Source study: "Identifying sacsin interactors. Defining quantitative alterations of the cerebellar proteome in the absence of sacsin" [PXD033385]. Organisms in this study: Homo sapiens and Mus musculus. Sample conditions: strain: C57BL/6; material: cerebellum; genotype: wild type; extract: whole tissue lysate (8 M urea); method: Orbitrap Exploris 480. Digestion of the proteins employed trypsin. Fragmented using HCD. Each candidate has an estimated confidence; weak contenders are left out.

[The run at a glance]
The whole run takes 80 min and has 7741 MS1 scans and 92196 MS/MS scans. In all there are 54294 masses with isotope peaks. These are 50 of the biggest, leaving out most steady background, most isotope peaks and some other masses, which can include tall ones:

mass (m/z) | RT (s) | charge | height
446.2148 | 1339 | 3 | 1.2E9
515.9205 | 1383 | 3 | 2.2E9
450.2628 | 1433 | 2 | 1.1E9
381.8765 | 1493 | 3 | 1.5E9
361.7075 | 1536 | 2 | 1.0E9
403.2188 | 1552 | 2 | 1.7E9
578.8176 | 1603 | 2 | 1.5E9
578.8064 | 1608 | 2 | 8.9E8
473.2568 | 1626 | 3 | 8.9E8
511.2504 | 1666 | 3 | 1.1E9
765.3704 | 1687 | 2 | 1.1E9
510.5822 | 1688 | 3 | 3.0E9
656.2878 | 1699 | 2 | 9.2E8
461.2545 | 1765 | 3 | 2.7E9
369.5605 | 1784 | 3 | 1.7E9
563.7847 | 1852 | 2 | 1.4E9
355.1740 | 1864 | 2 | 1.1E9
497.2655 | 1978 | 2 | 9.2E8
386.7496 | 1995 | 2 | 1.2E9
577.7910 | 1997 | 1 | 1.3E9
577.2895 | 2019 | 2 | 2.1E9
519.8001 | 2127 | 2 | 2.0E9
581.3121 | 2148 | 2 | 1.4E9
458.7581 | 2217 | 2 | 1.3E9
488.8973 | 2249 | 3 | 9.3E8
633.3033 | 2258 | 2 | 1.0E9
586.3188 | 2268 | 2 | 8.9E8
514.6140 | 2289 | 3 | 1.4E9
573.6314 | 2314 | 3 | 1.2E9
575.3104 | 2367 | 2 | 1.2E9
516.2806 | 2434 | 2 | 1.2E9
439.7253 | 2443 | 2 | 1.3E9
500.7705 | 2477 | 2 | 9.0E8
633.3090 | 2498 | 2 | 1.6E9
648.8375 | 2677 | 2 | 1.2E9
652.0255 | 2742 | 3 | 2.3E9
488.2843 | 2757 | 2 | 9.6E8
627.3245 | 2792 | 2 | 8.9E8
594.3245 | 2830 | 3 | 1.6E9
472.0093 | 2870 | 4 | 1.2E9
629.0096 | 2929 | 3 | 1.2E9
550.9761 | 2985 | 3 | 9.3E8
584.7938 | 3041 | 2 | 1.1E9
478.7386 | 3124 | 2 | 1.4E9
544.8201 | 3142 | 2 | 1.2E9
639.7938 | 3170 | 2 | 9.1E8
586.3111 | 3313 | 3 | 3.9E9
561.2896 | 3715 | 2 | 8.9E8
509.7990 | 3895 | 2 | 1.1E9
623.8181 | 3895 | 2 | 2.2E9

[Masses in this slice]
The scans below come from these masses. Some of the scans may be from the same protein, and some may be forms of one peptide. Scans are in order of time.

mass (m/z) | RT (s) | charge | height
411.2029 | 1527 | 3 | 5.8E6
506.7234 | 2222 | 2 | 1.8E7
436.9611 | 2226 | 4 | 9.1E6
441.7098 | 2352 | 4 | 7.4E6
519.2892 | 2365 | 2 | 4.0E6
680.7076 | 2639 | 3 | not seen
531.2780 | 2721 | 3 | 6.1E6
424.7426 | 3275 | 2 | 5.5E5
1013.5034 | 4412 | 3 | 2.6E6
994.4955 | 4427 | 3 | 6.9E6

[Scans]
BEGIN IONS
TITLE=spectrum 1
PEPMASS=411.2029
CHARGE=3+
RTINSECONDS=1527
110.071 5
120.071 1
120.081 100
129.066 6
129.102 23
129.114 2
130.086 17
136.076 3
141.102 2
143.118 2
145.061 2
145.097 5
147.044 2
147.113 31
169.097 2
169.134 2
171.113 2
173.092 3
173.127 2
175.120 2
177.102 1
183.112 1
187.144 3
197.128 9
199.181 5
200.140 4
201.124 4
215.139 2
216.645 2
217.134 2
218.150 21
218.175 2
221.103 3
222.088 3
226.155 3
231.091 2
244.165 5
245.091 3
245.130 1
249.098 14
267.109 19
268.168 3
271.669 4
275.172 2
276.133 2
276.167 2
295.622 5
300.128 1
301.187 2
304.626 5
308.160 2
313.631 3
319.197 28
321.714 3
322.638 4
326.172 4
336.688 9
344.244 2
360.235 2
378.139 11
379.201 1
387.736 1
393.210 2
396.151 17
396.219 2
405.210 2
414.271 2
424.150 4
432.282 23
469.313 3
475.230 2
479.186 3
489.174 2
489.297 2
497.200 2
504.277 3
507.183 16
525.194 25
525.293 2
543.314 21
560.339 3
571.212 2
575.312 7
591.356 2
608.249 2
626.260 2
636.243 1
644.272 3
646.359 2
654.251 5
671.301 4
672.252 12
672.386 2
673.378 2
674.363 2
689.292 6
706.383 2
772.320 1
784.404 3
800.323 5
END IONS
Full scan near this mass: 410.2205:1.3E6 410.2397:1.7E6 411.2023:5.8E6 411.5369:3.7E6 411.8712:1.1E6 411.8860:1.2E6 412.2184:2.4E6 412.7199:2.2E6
Match: EHEEFQITAK (99%)
Protein: Triple functional domain protein (Trio, Q0KL02)
Explained peaks: 110.071 = H immonium, 120.081 = F immonium, 129.102 = y1-H2O, 130.086 = y1-NH3, 145.097 = int TA-CO, 147.113 = y1, 173.092 = int TA, 187.144 = int IT-CO, 197.128 = int IT-H2O, 200.140 = y2-H2O, 201.124 = y2-NH3, 215.139 = int IT, 216.645 = y4^2+, 218.150 = y2, 249.098 = b2-H2O, 267.109 = b2, 271.669 = y5-H2O^2+, 276.133 = int FQ, 301.187 = y3-H2O, 319.197 = y3, 378.139 = b3-H2O, 396.151 = b3, 414.271 = y4-H2O, 432.282 = y4, 497.200 = a4, 507.183 = b4-H2O, 525.194 = b4, 543.314 = y5-NH3, 560.339 = y5, 654.251 = b5-H2O, 800.323 = b6

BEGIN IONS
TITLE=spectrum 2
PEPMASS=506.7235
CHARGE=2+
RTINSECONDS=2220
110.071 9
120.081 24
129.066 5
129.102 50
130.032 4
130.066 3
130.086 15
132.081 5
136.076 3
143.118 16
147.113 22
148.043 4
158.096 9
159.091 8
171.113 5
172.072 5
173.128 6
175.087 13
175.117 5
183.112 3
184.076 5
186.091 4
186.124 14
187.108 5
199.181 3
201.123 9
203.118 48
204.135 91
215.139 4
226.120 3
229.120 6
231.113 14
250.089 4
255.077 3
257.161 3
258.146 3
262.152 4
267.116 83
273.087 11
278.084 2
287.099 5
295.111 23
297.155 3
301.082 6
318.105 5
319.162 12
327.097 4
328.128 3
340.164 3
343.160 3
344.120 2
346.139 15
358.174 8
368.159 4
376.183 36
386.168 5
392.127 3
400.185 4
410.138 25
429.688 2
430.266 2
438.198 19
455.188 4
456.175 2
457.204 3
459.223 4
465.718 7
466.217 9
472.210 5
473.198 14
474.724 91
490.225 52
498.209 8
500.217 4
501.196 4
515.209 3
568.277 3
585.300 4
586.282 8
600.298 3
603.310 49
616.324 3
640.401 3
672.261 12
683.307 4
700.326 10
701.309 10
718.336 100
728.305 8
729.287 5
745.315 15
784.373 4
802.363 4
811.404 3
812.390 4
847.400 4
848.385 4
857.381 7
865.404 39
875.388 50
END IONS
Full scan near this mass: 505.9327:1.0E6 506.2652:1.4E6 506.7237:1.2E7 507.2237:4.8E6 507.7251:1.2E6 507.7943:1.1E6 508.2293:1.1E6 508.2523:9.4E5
Match: M[Oxidation]FDLNGDGK (99%)
Protein: Calretinin (Calb2, Q08331)
Explained peaks: 120.081 = F immonium, 129.102 = y1-H2O, 130.086 = y1-NH3, 147.113 = y1, 172.072 = int NG, 186.124 = y2-H2O, 187.108 = y2-NH3, 201.123 = int DL-CO, 204.135 = y2, 229.120 = int DL, 231.113 = b2-CH4SO, 267.116 = a2, 287.099 = int NGD, 295.111 = b2, 319.162 = y3, 343.160 = int DLN, 344.120 = int NGDG, 346.139 = b3-CH4SO, 358.174 = y4-H2O, 376.183 = y4, 392.127 = b3-H2O, 400.185 = int DLNG, 410.138 = b3, 459.223 = b4-CH4SO, 472.210 = y5-H2O, 473.198 = y5-NH3, 474.724 = precursor-CH4SO^2+, 490.225 = y5, 498.209 = precursor-NH3^2+, 585.300 = y6-H2O, 586.282 = y6-NH3, 603.310 = y6, 700.326 = y7-H2O, 701.309 = y7-NH3, 718.336 = y7, 745.315 = b7-CH4SO, 847.400 = y8-H2O, 848.385 = y8-NH3, 865.404 = y8

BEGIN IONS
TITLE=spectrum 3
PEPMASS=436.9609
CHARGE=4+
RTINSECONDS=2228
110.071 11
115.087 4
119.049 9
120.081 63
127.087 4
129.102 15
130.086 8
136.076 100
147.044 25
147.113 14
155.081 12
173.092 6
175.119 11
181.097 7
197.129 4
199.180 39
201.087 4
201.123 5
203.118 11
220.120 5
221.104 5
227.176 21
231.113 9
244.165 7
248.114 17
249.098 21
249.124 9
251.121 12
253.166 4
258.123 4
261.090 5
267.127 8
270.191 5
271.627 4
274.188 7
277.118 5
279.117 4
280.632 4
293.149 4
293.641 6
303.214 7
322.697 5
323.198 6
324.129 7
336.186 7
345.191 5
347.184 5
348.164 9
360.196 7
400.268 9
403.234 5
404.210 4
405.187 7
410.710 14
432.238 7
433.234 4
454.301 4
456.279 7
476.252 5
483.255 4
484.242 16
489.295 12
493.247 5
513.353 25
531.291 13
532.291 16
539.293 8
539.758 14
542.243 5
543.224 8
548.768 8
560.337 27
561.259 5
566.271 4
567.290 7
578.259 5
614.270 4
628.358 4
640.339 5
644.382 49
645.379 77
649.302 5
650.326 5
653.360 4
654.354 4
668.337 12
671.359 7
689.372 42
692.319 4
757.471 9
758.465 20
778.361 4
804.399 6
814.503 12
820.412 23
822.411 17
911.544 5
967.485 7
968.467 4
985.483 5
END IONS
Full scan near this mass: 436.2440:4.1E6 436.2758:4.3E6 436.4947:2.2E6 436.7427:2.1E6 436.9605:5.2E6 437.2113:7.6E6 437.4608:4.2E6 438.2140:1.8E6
Match: QHVGSSAE[Dehydrated]FMEAWRK (45%); else QHVGS[Dehydrated]SAEFMEAWRK (20%); else QHVGSS[Dehydrated]AEFMEAWRK (20%)
Protein: Calretinin (Calb2, Q08331)
Explained peaks (top candidate): 110.071 = H immonium, 120.081 = F immonium, 129.102 = y1-H2O, 130.086 = y1-NH3, 147.113 = y1, 248.114 = b2-H2O, 249.098 = b2-NH3, 303.214 = y2, 336.186 = y5-H2O^2+, 345.191 = y5^2+, 347.184 = b3-H2O, 348.164 = b3-NH3, 404.210 = b4-H2O, 405.187 = b4-NH3, 410.710 = y6^2+, 484.242 = y7^2+, 489.295 = y3, 539.758 = y8^2+, 560.337 = y4, 566.271 = y9-H2O^2+, 578.259 = b6-H2O, 649.302 = b7-H2O, 671.359 = y5-H2O, 689.372 = y5, 778.361 = b8, 820.412 = y6, 967.485 = y7

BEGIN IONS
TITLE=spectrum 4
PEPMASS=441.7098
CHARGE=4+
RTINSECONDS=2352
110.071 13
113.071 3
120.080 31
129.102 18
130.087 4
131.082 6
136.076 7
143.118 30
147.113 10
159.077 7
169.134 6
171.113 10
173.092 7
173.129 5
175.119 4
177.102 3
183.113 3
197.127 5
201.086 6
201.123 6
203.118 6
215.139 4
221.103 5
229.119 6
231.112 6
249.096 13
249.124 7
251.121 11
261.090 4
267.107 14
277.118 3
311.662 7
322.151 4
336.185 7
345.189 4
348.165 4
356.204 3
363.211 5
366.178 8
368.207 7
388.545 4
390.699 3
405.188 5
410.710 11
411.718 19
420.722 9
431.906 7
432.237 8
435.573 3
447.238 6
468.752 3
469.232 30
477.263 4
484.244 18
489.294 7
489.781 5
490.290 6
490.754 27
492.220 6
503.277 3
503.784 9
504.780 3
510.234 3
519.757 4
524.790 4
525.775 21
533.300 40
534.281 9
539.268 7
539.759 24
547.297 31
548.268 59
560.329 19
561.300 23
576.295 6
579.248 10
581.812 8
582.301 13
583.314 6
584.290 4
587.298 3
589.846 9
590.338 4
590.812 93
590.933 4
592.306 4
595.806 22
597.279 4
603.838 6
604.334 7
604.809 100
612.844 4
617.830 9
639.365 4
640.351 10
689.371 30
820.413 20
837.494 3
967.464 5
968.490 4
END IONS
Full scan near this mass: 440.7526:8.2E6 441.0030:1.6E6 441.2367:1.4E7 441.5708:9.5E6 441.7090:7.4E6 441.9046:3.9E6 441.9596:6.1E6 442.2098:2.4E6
Match: Q[Deamidated]HVGSSAEFMEAWRK (99%)
Protein: Calretinin (Calb2, Q08331)
Explained peaks: 110.071 = H immonium, 120.080 = F immonium, 129.102 = y1-H2O, 130.087 = y1-NH3, 147.113 = y1, 249.096 = b2-H2O, 267.107 = b2, 336.185 = y5-H2O^2+, 345.189 = y5^2+, 348.165 = b3-H2O, 366.178 = b3, 405.188 = b4-H2O, 410.710 = y6^2+, 484.244 = y7^2+, 489.294 = y3, 492.220 = b5-H2O, 510.234 = b5, 539.759 = y8-H2O^2+, 560.329 = y4, 579.248 = b6-H2O, 584.290 = y9^2+, 689.371 = y5, 820.413 = y6

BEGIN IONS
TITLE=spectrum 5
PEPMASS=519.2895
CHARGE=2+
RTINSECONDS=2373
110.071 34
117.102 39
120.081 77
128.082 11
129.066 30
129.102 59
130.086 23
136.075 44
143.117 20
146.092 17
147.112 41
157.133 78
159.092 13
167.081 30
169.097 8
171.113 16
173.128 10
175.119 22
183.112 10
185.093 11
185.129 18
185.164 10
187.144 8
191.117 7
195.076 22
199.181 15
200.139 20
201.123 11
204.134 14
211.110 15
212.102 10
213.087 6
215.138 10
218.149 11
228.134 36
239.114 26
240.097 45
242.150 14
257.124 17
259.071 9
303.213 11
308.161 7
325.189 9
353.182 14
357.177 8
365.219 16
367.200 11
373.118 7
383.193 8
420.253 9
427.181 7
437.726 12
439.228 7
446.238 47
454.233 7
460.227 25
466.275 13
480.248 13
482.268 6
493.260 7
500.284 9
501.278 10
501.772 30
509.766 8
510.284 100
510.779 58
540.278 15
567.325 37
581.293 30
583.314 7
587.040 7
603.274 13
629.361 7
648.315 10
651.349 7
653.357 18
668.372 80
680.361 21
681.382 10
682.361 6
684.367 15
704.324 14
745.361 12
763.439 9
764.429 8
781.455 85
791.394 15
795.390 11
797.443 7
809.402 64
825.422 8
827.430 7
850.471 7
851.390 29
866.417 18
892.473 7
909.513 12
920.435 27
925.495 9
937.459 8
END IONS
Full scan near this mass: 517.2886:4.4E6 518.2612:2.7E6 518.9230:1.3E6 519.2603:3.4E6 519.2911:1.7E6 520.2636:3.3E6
Match: QQLTTYRK (99%)
Protein: Calretinin (Calb2, Q08331)
Explained peaks: 129.102 = y1-H2O, 130.086 = y1-NH3, 136.075 = Y immonium, 147.112 = y1, 239.114 = b2-H2O, 240.097 = b2-NH3, 257.124 = b2, 303.213 = y2, 353.182 = b3-NH3, 437.726 = b7-NH3^2+, 446.238 = b7^2+, 454.233 = b4-NH3, 466.275 = y3, 510.284 = precursor-H2O^2+, 510.779 = precursor-NH3^2+, 567.325 = y4, 651.349 = y5-NH3, 668.372 = y5, 763.439 = y6-H2O, 764.429 = y6-NH3, 781.455 = y6, 909.513 = y7

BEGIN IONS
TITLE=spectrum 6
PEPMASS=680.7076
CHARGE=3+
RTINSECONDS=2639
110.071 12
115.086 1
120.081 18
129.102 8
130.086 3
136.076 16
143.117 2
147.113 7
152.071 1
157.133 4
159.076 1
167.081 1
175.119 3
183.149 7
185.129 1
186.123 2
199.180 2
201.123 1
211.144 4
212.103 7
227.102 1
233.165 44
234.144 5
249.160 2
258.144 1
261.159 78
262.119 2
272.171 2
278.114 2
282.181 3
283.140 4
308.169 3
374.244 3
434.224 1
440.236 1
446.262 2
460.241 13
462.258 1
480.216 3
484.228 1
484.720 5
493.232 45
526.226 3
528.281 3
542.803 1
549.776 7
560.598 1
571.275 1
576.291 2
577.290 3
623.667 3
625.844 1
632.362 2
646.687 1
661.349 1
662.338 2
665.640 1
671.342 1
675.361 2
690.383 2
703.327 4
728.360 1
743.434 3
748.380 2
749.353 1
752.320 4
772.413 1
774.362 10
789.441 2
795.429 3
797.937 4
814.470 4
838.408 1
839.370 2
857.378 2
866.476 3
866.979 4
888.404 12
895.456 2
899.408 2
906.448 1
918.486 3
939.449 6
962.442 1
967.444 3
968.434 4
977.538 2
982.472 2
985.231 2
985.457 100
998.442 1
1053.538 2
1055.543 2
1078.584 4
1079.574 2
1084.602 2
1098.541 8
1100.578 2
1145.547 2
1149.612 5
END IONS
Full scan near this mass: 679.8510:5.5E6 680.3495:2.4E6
Match: AVHHVLDVIHEVLHHQR as its M+1 isotope (85%)
Protein: Triple functional domain protein (Trio, Q0KL02)
Explained peaks: 110.071 = H immonium, 143.117 = a2, 175.119 = y1, 308.169 = b3, 440.236 = y3, 528.281 = y8^2+, 577.290 = y4, 623.667 = y15^3+, 625.844 = b11^2+, 675.361 = b12^2+, 690.383 = y5, 772.413 = b7, 789.441 = y6, 797.937 = y13^2+, 866.476 = y14^2+, 866.979 = y14^2+ iso1, 918.486 = y7, 1055.543 = y8

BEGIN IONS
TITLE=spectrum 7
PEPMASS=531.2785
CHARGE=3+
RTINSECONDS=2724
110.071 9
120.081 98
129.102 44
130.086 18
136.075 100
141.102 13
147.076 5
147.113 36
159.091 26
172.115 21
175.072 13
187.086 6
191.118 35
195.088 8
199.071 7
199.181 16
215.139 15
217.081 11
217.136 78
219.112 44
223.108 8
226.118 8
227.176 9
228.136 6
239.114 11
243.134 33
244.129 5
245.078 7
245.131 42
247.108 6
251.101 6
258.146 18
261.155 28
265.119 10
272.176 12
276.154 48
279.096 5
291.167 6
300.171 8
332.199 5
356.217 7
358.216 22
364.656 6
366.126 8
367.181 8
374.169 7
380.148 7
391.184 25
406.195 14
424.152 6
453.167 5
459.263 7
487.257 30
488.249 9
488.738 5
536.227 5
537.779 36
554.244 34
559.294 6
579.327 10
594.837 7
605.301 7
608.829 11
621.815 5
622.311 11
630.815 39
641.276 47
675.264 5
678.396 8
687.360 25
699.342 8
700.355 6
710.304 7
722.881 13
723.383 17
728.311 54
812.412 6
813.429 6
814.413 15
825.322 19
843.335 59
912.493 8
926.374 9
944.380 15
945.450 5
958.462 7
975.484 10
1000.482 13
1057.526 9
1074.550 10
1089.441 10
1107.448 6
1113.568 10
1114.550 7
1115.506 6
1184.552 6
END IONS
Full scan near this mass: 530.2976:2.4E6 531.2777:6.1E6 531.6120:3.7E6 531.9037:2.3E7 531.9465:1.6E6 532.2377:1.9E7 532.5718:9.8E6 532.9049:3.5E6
Match: FALWVGRTPTSDNK (99%)
Protein: Triple functional domain protein (Trio, Q0KL02)
Explained peaks: 120.081 = F immonium, 129.102 = y1-H2O, 130.086 = y1-NH3, 147.113 = y1, 159.091 = W immonium, 191.118 = a2, 219.112 = b2, 223.108 = y4-H2O^2+, 244.129 = y2-NH3, 261.155 = y2, 332.199 = b3, 488.249 = y9^2+, 537.779 = y10^2+, 608.829 = b11^2+, 621.815 = y11-H2O^2+, 622.311 = y11-NH3^2+, 630.815 = y11^2+, 687.360 = y12^2+, 722.881 = y13^2+, 723.383 = y13^2+ iso1, 813.429 = b7-NH3, 958.462 = y9-NH3, 975.484 = y9, 1057.526 = y10-NH3, 1074.550 = y10
Likely interfering peptide: MLLEYTDSSYDEK (3+), giving 245.131 = b2, 276.154 = y2, 358.216 = b3, 391.184 = y3, 487.257 = b4, 554.244 = y4, 641.276 = y5, 728.311 = y6, 843.335 = y7, 944.380 = y8, 1107.448 = y9

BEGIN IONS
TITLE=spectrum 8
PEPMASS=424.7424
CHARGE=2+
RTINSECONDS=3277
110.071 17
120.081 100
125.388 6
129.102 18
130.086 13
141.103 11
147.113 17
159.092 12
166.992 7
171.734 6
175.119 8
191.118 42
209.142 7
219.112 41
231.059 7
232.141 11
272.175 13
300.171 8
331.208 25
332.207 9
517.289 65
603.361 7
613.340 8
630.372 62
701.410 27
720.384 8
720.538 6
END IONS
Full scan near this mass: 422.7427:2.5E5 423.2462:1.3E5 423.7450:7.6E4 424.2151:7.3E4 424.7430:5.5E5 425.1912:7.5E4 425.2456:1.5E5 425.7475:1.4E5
Against scan 7, this peptide measures about 743.34 Da lighter. Recurring here: that scan's b2. Shifted by that mass: scan 7's y9 to 232.141 (y2 here), y10 to 331.208 (y3 here).
Match: FALWVGR (99%)
Protein: Triple functional domain protein (Trio, Q0KL02)
Explained peaks: 120.081 = F immonium, 159.092 = W immonium, 175.119 = y1, 191.118 = a2, 219.112 = b2, 232.141 = y2, 272.175 = int LW-CO, 300.171 = int LW, 331.208 = y3, 517.289 = y4, 613.340 = y5-NH3, 630.372 = y5, 701.410 = y6

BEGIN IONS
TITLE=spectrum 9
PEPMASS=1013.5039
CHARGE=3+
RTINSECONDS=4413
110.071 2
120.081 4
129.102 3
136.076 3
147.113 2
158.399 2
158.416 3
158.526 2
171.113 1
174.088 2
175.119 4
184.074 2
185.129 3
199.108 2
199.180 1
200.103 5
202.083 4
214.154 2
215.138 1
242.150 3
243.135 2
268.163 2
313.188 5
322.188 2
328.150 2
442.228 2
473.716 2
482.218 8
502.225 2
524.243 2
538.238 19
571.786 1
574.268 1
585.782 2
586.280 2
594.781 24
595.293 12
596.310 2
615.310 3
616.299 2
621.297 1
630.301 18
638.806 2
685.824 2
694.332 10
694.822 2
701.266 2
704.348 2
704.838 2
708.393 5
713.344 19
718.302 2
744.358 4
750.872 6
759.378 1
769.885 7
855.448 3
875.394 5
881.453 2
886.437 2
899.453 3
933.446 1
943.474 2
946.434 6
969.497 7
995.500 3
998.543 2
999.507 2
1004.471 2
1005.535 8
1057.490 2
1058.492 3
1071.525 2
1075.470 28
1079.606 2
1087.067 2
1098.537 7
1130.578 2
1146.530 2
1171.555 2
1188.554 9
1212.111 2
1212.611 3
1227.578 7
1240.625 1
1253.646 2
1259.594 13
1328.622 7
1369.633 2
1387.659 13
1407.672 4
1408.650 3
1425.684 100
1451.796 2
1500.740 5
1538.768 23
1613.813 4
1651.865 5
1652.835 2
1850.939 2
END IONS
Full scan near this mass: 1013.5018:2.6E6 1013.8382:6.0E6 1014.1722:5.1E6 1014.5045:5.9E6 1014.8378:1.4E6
Match: NSDGKIEMAELAQILPTEENFLLC[Carbamidomethyl]FR (99%)
Protein: Calretinin (Calb2, Q08331)
Explained peaks: 120.081 = F immonium, 171.113 = int PT-CO, 174.088 = a2, 175.119 = y1, 184.074 = b2-H2O, 185.129 = int LA, 199.108 = int PT, 200.103 = int AQ, 202.083 = b2, 214.154 = int QI-CO, 215.138 = int IE-CO, 242.150 = int QI, 243.135 = int IE, 313.188 = int LAQ, 322.188 = y2, 328.150 = int PTE, 442.228 = int ELAQ, 473.716 = b9^2+, 482.218 = y3, 502.225 = b5, 538.238 = b10^2+, 585.782 = b11-H2O^2+, 586.280 = b11-H2O^2+ iso1, 594.781 = b11^2+, 595.293 = y4, 615.310 = b6, 621.297 = b12-H2O^2+, 630.301 = b12^2+, 685.824 = b13-NH3^2+, 694.332 = b13^2+, 704.348 = y11-H2O^2+, 704.838 = y11-NH3^2+, 708.393 = y5, 713.344 = y11^2+, 718.302 = int PTEENF, 744.358 = b7, 750.872 = b14^2+, 769.885 = y12^2+, 855.448 = y6, 875.394 = b8, 881.453 = y14-H2O^2+, 946.434 = b9, 969.497 = y7, 1075.470 = b10, 1098.537 = y8, 1188.554 = b11, 1212.611 = y20^2+, 1227.578 = y9, 1259.594 = b12, 1328.622 = y10, 1369.633 = b13-H2O, 1387.659 = b13, 1407.672 = y11-H2O, 1408.650 = y11-NH3, 1425.684 = y11, 1500.740 = b14, 1538.768 = y12, 1613.813 = b15, 1651.865 = y13, 1850.939 = y15

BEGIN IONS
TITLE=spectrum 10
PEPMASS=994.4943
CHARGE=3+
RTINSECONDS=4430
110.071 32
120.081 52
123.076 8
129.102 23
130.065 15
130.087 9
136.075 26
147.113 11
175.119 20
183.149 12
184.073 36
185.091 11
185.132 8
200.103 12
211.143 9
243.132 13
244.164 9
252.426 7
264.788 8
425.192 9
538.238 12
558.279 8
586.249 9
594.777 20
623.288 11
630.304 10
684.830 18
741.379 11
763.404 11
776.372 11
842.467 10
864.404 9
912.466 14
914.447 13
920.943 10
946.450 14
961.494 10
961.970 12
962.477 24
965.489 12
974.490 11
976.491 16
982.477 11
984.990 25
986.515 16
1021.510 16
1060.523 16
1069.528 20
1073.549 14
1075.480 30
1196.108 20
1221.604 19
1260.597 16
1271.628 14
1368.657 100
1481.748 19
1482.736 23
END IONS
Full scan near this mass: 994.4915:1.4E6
Against scan 9, this peptide measures about 57.03 Da lighter. The peaks in common include that scan's b10, b10^2+, b11^2+, b12^2+ and y1. Shifted by that mass, divided by the ion's charge: that scan's y3 to 425.192, y7 to 912.466, y11 to 1368.657, y11^2+ to 684.830, y12 to 1481.748.
Match: NSDGKIEMAELAQILPTEENFLLCFR (90%)
Protein: Calretinin (Calb2, Q08331)
Explained peaks: 120.081 = F immonium, 175.119 = y1, 183.149 = int LP-CO, 184.073 = b2-H2O, 200.103 = int AQ, 211.143 = int LP, 243.132 = int IE, 425.192 = y3, 538.238 = b10^2+, 594.777 = b11^2+, 630.304 = b12^2+, 684.830 = y11^2+, 741.379 = y12^2+, 912.466 = y7, 961.970 = b18-H2O^2+, 962.477 = b18-NH3^2+, 1075.480 = b10, 1271.628 = y10, 1368.657 = y11, 1481.748 = y12, 1482.736 = b14-H2O

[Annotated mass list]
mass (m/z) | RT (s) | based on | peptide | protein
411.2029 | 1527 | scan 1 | EHEEFQITAK | Trio
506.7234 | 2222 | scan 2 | M[Oxidation]FDLNGDGK | Calb2
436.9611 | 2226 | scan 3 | QHVGSSAE[Dehydrated]FMEAWRK (site uncertain) | Calb2
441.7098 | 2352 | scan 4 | Q[Deamidated]HVGSSAEFMEAWRK | Calb2
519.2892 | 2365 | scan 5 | QQLTTYRK | Calb2
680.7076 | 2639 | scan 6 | AVHHVLDVIHEVLHHQR as its M+1 isotope | Trio
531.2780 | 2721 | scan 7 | FALWVGRTPTSDNK | Trio
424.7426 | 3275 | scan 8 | FALWVGR | Trio
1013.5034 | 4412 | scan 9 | NSDGKIEMAELAQILPTEENFLLC[Carbamidomethyl]FR | Calb2
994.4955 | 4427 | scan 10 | NSDGKIEMAELAQILPTEENFLLCFR | Calb2

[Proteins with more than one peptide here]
- Scans 1, 6, 7 and 8: 4 peptides of Triple functional domain protein (Trio, Q0KL02). These scans cover residues 533-549, 1181-1190 and 1555-1568 of its 3102 residues.
- Scans 2, 3, 4, 5, 9 and 10: 4 peptides of Calretinin (Calb2, Q08331). These scans cover residues 78-118, 162-170 and 238-245 of its 271 residues.